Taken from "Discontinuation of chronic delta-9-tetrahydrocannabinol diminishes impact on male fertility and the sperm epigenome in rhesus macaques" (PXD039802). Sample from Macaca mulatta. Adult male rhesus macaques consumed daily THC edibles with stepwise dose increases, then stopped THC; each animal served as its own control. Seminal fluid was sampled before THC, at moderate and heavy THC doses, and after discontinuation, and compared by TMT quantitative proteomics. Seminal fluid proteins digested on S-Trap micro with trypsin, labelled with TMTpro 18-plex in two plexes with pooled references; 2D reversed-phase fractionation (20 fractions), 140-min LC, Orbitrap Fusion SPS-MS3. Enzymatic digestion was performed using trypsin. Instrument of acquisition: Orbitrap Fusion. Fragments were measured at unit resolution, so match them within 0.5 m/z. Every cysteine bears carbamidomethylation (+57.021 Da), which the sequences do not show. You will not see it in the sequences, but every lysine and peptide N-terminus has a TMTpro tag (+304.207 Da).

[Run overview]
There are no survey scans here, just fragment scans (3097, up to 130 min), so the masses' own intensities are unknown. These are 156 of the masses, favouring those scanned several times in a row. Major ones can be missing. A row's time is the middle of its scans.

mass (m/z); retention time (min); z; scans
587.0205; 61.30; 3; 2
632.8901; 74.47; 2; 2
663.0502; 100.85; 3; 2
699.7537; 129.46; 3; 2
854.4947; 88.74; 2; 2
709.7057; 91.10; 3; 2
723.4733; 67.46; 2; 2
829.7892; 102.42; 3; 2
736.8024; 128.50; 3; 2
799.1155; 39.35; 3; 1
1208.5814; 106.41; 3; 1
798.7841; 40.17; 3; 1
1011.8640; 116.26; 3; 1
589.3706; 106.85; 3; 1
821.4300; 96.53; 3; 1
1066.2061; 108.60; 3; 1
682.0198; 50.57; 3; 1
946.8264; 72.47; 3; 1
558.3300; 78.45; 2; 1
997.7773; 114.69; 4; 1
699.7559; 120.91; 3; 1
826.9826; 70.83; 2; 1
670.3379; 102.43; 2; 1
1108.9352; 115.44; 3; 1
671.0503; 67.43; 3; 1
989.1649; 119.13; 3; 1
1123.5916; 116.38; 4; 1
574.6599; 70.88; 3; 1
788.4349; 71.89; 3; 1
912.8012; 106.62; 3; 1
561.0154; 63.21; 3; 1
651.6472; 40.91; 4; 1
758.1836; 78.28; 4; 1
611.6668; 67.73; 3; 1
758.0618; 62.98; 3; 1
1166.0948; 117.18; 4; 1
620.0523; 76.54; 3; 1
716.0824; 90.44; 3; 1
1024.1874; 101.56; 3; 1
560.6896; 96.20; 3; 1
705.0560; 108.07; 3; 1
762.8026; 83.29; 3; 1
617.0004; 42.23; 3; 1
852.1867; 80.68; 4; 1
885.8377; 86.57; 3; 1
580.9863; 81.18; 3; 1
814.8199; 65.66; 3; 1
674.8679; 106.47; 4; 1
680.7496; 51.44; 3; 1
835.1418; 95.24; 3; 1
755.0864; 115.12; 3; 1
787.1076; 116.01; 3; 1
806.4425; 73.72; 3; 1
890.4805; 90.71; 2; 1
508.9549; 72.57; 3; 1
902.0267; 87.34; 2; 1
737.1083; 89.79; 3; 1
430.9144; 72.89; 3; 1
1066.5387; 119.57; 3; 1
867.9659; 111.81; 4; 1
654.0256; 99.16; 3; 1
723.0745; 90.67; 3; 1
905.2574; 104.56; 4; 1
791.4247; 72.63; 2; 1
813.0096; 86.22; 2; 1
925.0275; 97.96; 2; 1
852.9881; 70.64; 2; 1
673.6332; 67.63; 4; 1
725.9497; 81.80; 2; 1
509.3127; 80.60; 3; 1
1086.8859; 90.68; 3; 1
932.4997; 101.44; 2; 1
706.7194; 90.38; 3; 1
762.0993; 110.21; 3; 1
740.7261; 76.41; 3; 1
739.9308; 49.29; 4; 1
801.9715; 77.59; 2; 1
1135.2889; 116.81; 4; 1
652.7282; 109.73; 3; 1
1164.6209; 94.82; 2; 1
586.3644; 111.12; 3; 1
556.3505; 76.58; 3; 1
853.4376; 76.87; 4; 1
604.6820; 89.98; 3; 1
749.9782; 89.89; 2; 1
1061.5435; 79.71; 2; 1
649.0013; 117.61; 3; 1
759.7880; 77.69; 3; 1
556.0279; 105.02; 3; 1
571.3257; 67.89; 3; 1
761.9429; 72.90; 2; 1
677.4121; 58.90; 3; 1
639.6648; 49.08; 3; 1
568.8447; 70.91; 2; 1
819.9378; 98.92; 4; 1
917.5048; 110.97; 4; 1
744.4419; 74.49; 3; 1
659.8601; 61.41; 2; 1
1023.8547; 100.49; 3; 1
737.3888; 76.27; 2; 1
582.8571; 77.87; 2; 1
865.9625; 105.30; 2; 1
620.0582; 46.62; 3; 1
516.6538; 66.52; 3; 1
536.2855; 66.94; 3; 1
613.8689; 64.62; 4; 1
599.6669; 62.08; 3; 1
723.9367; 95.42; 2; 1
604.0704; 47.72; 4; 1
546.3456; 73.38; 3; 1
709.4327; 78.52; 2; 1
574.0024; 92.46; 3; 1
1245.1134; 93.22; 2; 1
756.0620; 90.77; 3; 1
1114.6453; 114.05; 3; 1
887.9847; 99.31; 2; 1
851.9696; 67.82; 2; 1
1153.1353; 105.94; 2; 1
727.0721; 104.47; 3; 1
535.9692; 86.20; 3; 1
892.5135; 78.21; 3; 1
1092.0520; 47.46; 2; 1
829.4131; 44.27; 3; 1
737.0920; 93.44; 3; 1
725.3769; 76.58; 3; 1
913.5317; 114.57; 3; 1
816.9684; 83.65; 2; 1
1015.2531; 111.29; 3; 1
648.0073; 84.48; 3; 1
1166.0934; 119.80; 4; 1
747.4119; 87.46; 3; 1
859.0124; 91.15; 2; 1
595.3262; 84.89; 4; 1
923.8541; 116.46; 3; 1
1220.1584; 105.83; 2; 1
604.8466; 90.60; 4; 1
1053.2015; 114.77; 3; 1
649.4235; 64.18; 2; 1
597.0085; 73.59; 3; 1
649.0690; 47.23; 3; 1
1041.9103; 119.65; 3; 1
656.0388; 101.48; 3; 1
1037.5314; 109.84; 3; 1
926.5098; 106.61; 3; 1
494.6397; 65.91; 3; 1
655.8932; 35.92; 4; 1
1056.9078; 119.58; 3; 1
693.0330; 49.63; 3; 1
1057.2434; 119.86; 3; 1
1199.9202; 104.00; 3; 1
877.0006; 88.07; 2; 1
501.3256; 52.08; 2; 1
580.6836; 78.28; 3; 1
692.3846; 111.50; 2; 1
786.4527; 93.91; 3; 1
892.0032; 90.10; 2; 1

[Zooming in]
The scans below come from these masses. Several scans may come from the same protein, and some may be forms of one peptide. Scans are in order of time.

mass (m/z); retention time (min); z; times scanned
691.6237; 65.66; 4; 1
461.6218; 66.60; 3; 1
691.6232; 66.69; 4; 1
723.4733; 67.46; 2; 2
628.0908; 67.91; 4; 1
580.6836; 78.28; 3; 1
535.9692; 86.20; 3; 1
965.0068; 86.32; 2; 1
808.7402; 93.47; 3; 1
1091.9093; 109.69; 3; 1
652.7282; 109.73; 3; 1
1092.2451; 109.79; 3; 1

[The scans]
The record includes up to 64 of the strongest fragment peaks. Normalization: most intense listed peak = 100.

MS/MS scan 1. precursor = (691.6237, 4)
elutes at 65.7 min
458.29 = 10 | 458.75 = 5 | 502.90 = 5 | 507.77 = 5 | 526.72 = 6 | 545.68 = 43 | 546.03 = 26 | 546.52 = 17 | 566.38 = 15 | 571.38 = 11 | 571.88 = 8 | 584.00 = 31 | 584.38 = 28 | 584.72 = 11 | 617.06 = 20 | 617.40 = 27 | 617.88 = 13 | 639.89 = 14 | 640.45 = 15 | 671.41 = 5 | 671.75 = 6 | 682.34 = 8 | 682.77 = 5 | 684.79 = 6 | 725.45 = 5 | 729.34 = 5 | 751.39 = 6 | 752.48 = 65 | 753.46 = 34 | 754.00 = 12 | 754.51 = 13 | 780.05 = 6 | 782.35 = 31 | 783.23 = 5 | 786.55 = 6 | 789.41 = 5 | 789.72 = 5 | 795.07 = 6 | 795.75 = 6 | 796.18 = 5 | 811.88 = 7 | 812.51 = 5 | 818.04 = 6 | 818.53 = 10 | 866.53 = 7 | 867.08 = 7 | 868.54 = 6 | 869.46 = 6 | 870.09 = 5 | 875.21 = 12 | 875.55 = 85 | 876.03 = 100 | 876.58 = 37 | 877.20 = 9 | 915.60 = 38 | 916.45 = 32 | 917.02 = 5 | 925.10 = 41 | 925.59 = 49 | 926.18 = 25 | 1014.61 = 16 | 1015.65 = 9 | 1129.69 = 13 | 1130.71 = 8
Assigned peaks:
571.38	y7^2+
639.89	y8^2+
754.00	y10^2+
789.72	y11^2+
818.04	y12^2+
545.68	y12^3+
875.55	y13^2+
584.00	y13^3+
925.10	y14^2+
617.40	y14^3+
566.38	b2
752.48	b3
915.60	b4
1014.61	b5
1129.69	b6
811.88	b11^2+
753.46	b3 13C
1015.65	b5 13C
1130.71	b6 13C
Best hit: FNWYVN(deam)GAEVHHAQTKPR
Chance of being right: 95%
From: IGHG1*03 (IGHG1, A0AA48P936)

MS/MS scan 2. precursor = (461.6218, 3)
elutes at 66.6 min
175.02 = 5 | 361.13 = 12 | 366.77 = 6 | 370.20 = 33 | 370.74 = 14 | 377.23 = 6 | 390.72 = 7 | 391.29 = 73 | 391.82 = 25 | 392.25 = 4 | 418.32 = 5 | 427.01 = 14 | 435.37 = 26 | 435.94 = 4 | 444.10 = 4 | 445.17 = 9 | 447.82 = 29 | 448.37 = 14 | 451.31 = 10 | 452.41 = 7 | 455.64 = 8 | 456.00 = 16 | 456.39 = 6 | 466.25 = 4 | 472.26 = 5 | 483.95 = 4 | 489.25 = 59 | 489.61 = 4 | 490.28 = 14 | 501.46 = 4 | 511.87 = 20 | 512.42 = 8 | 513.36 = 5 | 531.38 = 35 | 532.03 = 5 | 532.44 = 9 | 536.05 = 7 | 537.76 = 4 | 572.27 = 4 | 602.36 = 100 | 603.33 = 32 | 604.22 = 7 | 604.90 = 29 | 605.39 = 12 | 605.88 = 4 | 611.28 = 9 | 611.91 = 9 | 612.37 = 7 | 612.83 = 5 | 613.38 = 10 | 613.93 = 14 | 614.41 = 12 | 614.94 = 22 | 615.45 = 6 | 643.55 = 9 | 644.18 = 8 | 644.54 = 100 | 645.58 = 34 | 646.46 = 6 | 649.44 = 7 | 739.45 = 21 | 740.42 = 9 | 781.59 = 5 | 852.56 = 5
Assigned peaks:
361.13	y3
489.25	y4
602.36	y5
739.45	y6
370.20	y6^2+
852.56	y7
427.01	y7^2+
418.32	b1
531.38	b2
644.54	b3
781.59	b4
391.29	b4^2+
447.82	b5^2+
511.87	b6^2+
604.90	b8^2+
472.26	y4-NH3
456.00	precursor-H2O^3+
603.33	y5 13C
645.58	b3 13C
740.42	y6 13C
Best hit: LLLHLQGER
Chance of being right: 99%
From: Cholesteryl ester transfer protein (CETP, F6WSG1)

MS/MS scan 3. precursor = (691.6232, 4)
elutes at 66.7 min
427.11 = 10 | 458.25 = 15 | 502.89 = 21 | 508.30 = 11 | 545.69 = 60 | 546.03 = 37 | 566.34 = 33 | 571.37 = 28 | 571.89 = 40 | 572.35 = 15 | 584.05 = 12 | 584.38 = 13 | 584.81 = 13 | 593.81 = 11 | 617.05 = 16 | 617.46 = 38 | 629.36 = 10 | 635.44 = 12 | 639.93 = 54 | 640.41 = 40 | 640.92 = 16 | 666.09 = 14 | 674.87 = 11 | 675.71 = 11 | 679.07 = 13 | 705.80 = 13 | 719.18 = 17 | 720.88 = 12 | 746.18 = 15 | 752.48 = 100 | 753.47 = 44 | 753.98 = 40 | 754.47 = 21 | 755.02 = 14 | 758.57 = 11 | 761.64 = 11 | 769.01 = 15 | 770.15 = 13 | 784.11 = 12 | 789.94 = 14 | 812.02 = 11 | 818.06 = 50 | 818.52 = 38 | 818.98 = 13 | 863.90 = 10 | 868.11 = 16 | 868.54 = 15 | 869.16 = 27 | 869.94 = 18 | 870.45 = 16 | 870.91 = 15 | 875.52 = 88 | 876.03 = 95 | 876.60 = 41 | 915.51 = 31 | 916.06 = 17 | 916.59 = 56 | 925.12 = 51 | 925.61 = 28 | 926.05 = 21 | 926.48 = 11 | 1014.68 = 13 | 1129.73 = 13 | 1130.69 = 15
Same precursor as scan 1. Recurring here: scan 1's b11^2+, y8^2+, y10^2+, y12^2+, y12^3+, y13^2+, y14^2+ and y14^3+.
Assigned peaks:
639.93	y8^2+
753.98	y10^2+
818.06	y12^2+
545.69	y12^3+
875.52	y13^2+
925.12	y14^2+
617.46	y14^3+
566.34	b2
752.48	b3
915.51	b4
1014.68	b5
1129.73	b6
812.02	b11^2+
916.06	b13^2+ or y14-H2O^2+
753.47	b3 13C
Best hit: FNWYVN(deam)GAEVHHAQTKPR
Chance of being right: 95%
From: IGHG1*03 (IGHG1, A0AA48P936)

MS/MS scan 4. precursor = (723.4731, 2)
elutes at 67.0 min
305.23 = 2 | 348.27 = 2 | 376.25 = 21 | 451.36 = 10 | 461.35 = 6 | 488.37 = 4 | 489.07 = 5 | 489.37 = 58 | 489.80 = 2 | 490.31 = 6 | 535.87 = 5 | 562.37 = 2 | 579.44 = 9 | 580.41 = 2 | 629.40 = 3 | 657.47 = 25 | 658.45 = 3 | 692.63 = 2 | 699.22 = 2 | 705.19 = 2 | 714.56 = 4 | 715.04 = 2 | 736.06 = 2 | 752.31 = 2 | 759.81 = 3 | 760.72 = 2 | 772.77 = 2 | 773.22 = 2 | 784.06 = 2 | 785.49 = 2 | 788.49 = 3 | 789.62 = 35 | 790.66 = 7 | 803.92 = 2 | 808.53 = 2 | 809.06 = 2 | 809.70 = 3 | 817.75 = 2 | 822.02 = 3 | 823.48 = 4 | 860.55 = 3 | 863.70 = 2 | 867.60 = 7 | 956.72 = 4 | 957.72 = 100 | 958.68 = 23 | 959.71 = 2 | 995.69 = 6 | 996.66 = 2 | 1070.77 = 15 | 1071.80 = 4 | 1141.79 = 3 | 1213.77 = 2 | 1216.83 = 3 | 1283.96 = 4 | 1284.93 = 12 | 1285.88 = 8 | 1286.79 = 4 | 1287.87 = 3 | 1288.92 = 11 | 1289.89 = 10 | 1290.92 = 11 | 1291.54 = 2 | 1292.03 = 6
Assigned peaks:
451.36	y1
579.44	y2
789.62	y4
860.55	y5
957.72	y6
1070.77	y7
535.87	y7^2+
376.25	b1
489.37	b2
657.47	b4
867.60	b6
995.69	b7
348.27	a1
461.35	a2
629.40	a4
714.56	precursor-H2O^2+
580.41	y2 13C
658.45	b4 13C
790.66	y4 13C
958.68	y6 13C
996.66	b7 13C
1071.80	y7 13C
Best hit: ALPAPIQK
Chance of being right: 99%
From: IGHG1*03 (IGHG1, A0AA48P936)

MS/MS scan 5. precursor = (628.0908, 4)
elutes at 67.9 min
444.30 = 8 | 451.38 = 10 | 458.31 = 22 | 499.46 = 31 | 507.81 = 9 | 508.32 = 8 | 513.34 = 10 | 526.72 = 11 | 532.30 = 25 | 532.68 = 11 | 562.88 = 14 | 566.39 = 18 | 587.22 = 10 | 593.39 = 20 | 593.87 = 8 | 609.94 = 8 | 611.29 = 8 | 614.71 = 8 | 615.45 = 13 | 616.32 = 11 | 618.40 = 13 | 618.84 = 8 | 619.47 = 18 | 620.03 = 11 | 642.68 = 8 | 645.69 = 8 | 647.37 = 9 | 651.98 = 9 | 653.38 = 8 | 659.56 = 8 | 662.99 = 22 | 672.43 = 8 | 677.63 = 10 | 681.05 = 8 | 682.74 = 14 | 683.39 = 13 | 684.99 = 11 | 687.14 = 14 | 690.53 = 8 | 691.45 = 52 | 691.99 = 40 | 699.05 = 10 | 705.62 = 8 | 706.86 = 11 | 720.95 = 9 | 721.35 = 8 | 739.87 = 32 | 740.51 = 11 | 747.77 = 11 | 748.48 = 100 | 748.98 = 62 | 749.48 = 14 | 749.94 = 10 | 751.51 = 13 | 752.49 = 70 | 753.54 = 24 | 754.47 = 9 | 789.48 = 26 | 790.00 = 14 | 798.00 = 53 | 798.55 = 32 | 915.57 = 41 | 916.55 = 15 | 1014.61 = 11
Against scan 3, the neutral mass is about 254.13 Da lighter. Shared peaks include scan 3's b2, b3 and b5. Shifted by that mass, divided by the ion's charge: scan 3's y12^2+ to 691.45 (y10^2+ here), y13^2+ to 748.48 (y11^2+ here), y14^2+ to 798.00 (y12^2+ here).
Assigned peaks:
451.38	y1
751.51	y4
662.99	y9^2+
691.45	y10^2+
748.48	y11^2+
499.46	y11^3+
798.00	y12^2+
566.39	b2
752.49	b3
1014.61	b5
915.57	b4 or b13^2+
753.54	b3 13C
Best hit: FNWYVNGAEVHHAQTK
Chance of being right: 99%
From: IGHG1*03 (IGHG1, A0AA48P936)

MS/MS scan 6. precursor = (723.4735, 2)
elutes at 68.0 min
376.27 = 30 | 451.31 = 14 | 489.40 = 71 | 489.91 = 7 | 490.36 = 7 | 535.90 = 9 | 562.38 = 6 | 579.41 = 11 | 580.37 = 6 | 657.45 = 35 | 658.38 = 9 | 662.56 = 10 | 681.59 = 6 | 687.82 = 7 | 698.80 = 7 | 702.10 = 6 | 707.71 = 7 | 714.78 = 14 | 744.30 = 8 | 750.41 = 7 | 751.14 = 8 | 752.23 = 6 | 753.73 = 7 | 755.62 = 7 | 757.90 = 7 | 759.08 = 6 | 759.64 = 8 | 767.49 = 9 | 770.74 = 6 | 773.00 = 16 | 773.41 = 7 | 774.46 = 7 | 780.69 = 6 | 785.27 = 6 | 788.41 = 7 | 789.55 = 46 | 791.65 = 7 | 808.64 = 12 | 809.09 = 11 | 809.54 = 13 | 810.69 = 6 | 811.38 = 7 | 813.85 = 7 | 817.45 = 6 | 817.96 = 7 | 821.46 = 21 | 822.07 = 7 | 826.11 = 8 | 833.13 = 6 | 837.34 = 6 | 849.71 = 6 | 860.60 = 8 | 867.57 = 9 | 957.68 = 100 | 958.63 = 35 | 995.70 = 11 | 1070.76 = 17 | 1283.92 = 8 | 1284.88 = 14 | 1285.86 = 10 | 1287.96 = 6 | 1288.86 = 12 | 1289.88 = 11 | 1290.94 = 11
The same precursor as scan 4. Recurring here: that scan's b7, y1, y2, y4, y5, y6, y7 and y7^2+.
Assigned peaks:
451.31	y1
579.41	y2
789.55	y4
860.60	y5
957.68	y6
1070.76	y7
535.90	y7^2+
376.27	b1
489.40	b2
657.45	b4
867.57	b6
995.70	b7
562.38	y2-NH3
849.71	b6-H2O
714.78	precursor-H2O^2+
658.38	b4 13C
958.63	y6 13C
Best hit: ALPAPIQK
Chance of being right: 99%
From: IGHG1*03 (IGHG1, A0AA48P936)

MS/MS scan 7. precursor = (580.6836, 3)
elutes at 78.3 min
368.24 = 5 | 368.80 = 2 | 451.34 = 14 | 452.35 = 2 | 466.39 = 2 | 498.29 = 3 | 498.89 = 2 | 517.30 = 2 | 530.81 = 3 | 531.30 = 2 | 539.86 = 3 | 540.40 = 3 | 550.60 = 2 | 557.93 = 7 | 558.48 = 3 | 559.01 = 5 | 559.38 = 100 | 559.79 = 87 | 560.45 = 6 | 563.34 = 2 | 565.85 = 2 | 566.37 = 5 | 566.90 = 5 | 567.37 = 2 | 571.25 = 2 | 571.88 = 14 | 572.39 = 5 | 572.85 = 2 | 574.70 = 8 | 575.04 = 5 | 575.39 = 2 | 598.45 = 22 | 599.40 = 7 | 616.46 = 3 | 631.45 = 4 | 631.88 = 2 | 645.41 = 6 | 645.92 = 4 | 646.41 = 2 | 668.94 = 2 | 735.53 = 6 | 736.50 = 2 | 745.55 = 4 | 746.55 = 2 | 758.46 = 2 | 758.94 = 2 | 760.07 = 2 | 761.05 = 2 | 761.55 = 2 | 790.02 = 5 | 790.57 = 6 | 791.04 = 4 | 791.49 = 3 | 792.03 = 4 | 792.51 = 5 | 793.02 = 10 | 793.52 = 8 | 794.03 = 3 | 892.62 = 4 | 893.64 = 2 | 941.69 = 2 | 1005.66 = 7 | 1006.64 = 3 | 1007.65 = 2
Assigned peaks:
451.34	y1
598.45	y2
735.53	y3
498.29	y5^2+
616.46	b3
745.55	b4
892.62	b5
1005.66	b6
571.88	b7^2+
645.41	b8^2+
452.35	y1 13C
599.40	y2 13C
736.50	y3 13C
746.55	b4 13C
893.64	b5 13C
1006.64	b6 13C
Best hit: VIVEM(ox)IHFK
Chance of being right: 99%
From: Stanniocalcin-2 (STC2, F6WDI3)

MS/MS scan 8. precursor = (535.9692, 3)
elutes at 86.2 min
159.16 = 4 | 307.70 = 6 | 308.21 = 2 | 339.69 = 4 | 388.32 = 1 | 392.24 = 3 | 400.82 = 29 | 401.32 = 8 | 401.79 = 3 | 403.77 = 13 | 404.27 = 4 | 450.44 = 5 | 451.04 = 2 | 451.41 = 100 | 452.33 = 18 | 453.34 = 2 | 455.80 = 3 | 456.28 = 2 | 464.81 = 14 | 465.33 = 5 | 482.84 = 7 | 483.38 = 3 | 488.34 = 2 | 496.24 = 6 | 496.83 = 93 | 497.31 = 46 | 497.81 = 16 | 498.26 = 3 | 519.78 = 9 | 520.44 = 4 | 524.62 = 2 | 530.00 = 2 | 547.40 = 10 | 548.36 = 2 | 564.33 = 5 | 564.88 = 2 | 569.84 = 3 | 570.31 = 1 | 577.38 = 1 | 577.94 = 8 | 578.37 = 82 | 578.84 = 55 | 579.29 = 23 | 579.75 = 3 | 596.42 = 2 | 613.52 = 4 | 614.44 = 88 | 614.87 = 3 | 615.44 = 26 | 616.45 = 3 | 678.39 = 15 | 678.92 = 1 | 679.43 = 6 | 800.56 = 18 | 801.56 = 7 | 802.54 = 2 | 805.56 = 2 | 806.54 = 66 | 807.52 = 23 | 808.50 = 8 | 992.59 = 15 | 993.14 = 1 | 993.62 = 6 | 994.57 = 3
Assigned peaks:
451.41	y1
614.44	y2
800.56	y3
400.82	y3^2+
464.81	y4^2+
547.40	b2
678.39	b3
806.54	b4
403.77	b4^2+
992.59	b5
496.83	b5^2+
578.37	b6^2+
159.16	Imm-W
452.33	y1 13C
548.36	b2 13C
801.56	y3 13C
807.52	b4 13C
Best hit: ELMQWYK
Chance of being right: 98%
From: Serine/threonine-protein phosphatase (PPP5C, F6Z8L2)

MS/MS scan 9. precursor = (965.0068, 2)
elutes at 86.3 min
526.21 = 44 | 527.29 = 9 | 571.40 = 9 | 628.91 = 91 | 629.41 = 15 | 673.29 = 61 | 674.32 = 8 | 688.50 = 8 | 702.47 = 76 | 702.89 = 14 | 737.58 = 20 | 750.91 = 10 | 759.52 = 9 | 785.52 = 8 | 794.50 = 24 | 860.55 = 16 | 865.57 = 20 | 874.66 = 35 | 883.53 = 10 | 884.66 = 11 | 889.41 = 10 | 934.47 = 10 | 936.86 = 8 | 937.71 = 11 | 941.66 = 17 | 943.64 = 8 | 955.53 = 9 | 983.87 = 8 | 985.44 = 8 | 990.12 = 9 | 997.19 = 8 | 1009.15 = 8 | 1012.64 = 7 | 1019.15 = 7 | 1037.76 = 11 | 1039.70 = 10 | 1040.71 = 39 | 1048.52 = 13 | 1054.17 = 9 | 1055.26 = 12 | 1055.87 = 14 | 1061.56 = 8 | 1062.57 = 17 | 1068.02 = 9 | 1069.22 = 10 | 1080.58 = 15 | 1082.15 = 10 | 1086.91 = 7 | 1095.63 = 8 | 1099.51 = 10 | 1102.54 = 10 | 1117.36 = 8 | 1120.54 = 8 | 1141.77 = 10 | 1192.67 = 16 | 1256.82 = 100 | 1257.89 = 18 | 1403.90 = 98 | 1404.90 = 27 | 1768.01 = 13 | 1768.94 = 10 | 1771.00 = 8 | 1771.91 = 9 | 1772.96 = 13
Assigned peaks:
526.21	y4
673.29	y5
889.41	y7
1192.67	y10
737.58	b1
884.66	b2
941.66	b3
1040.71	b4
1141.77	b5
571.40	b5^2+
1256.82	b6
628.91	b6^2+
1403.90	b7
702.47	b7^2+
794.50	b9^2+
874.66	b10^2+
785.52	b9-H2O^2+
1012.64	a4
527.29	y4 13C
674.32	y5 13C
1257.89	b6 13C
1404.90	b7 13C
Best hit: KFGVTDFPSCY
Chance of being right: 99%
From: Sulfhydryl oxidase (QSOX1, H9YYW9)

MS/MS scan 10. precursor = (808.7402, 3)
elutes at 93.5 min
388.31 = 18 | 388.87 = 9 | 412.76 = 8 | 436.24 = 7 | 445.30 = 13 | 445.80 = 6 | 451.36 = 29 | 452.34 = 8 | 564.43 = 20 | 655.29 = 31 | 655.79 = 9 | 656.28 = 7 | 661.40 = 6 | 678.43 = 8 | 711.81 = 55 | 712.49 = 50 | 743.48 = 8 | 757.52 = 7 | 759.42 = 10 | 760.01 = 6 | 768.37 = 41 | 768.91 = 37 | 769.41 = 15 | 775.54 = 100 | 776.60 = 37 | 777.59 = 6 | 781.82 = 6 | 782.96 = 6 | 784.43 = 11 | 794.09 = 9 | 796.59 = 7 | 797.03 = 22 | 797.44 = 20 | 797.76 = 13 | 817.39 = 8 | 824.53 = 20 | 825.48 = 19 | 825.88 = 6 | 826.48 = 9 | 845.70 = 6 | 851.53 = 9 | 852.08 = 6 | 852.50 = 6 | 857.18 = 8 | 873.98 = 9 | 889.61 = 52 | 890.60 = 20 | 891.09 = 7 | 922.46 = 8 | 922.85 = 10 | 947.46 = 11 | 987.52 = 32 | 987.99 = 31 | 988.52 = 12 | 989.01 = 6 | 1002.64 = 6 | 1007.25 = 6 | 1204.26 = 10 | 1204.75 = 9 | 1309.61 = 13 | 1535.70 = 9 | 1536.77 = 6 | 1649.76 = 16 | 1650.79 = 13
Assigned peaks:
451.36	y1
445.80	y4^2+
947.46	y5
661.40	b4
388.87	b5^2+
824.53	b13^2+
987.52	b15^2+
452.34	y1 13C
Best hit: NANGDPVCNACGLYYK
Chance of being right: 55%
From: GATA binding protein 2 (GATA2, F6VIP3), if the peptide is right

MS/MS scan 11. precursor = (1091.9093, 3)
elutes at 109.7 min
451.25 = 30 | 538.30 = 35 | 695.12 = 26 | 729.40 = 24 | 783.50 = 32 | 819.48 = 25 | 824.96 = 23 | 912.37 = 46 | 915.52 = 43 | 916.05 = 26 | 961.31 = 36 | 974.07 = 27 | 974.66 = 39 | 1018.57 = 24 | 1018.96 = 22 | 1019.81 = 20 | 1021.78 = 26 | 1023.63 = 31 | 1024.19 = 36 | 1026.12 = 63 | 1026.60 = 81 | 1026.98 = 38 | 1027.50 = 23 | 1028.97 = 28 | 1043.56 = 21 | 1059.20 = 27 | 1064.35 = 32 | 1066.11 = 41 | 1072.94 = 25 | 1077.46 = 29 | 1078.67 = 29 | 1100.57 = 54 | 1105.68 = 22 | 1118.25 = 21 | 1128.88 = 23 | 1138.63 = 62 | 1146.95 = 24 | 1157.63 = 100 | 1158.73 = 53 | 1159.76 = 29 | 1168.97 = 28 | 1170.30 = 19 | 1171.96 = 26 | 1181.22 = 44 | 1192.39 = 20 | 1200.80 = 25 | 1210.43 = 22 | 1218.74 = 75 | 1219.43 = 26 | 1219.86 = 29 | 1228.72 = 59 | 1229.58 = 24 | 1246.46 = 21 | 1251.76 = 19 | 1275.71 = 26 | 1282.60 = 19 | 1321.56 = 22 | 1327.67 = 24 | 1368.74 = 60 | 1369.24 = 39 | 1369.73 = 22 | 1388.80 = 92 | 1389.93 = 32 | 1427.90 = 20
Assigned peaks:
451.25	y1
538.30	y2
783.50	y4
912.37	y5
1043.56	y6
1100.57	y7
1157.63	y8
1228.72	y9
1327.67	y10
1028.97	y18^2+
1128.88	y20^2+
819.48	b5
1018.57	b7
1105.68	b8
1218.74	b9
1275.71	b10
1388.80	b11
695.12	b11^2+
974.07	b17^2+
1023.63	b18^2+
1059.20	b19^2+
1246.46	b23^2+
1368.74	b25^2+
1200.80	b9-H2O
1427.90	b12-H2O
1078.67	b20-H2O^2+
1158.73	y8 13C
1229.58	y9 13C
1389.93	b11 13C
Best hit: AVCLAAQSIGIGDSSIVVAGGMENMSK
Chance of being right: 99%
From: Acetyl-CoA acetyltransferase 2 (ACAT2, F6TAZ6)

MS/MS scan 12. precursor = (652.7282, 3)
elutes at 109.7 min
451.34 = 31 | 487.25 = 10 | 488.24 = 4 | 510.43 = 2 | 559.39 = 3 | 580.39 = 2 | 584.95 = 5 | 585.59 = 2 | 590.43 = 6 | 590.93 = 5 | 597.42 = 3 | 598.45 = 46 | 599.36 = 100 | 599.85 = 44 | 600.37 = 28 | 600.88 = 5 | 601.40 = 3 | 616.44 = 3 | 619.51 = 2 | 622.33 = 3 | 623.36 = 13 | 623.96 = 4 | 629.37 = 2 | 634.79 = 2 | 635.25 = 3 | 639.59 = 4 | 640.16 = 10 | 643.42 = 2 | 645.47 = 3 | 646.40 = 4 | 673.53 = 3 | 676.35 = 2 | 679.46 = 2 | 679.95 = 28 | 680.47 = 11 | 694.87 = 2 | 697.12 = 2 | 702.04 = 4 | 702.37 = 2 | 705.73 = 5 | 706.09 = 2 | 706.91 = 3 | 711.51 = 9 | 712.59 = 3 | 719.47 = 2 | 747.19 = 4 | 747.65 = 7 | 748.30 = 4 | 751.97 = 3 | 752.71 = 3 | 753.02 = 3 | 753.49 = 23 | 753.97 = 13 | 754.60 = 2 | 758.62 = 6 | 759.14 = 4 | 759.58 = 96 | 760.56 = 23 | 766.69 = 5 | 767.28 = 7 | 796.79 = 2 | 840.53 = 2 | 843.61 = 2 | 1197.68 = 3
Assigned peaks:
451.34	y1
598.45	y2
711.51	y3
840.53	y4
1197.68	y7
599.36	y7^2+
646.40	b3
759.58	b4
623.36	b8^2+
679.95	b9^2+
760.56	b4 13C
Best hit: EVLIPPYELFK
Chance of being right: 99%
From: NAD(P)(+)--arginine ADP-ribosyltransferase (EGK_03422, G7N6E9)

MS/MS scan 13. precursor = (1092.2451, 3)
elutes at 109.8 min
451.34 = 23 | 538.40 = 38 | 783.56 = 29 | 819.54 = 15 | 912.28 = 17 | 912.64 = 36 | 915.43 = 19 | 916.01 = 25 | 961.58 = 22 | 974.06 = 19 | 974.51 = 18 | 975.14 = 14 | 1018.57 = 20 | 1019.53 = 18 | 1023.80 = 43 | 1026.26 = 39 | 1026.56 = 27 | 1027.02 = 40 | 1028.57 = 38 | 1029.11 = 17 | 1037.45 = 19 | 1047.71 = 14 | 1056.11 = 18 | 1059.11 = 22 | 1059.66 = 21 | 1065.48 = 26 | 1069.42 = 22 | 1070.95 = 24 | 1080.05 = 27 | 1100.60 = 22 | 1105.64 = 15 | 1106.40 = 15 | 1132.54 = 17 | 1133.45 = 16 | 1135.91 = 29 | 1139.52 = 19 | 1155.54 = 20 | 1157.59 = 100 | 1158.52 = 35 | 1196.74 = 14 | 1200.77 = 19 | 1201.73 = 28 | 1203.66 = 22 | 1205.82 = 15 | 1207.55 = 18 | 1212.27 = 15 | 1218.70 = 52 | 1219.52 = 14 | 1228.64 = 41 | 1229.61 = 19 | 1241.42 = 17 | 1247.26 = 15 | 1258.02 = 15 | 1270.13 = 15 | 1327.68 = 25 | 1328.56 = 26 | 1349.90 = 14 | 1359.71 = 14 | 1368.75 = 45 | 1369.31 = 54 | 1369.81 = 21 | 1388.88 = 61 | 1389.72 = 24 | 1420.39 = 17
Assigned peaks:
451.34	y1
538.40	y2
783.56	y4
912.64	y5
1100.60	y7
1157.59	y8
1228.64	y9
1327.68	y10
1028.57	y18^2+
819.54	b5
1018.57	b7
1105.64	b8
1218.70	b9
1388.88	b11
974.06	b17^2+
1023.80	b18^2+
1059.11	b19^2+
1368.75	b25^2+
1026.56	y6-NH3
1200.77	b9-H2O
1201.73	b9-NH3
1359.71	b25-H2O^2+
1158.52	y8 13C
1219.52	b9 13C
1229.61	y9 13C
1389.72	b11 13C
Best hit: AVCLAAQSIGIGDSSIVVAGGMENMSK with an M+1 precursor
Chance of being right: 98%
From: Acetyl-CoA acetyltransferase 2 (ACAT2, F6TAZ6)

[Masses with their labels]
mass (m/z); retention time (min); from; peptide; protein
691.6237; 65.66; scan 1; FNWYVN(deam)GAEVHHAQTKPR; IGHG1
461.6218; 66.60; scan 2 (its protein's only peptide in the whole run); LLLHLQGER; CETP (rests on one peptide)
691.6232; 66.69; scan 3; FNWYVN(deam)GAEVHHAQTKPR; IGHG1
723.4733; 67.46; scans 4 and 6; ALPAPIQK; IGHG1
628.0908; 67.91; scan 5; FNWYVNGAEVHHAQTK; IGHG1
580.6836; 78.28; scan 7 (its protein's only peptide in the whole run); VIVEM(ox)IHFK; STC2 (rests on one peptide)
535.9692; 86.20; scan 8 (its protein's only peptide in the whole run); ELMQWYK; PPP5C (rests on one peptide)
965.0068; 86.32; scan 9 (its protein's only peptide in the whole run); KFGVTDFPSCY; QSOX1 (rests on one peptide)
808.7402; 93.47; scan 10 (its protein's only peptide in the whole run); NANGDPVCNACGLYYK (uncertain); GATA2, if the peptide is right (rests on one peptide)
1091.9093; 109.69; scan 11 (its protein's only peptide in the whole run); AVCLAAQSIGIGDSSIVVAGGMENMSK; ACAT2 (rests on one peptide)
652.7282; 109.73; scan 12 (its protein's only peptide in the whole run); EVLIPPYELFK; NAD(P)(+)--arginine ADP-ribosyltransferase (G7N6E9) (rests on one peptide)
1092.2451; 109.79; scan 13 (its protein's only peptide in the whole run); AVCLAAQSIGIGDSSIVVAGGMENMSK with an M+1 precursor; ACAT2 (rests on one peptide)

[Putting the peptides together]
- Scans 1, 3, 4, 5 and 6: 3 peptides of IGHG1*03 (IGHG1, A0AA48P936). These scans cover residues 160-177 and 212-219 of its 332 residues.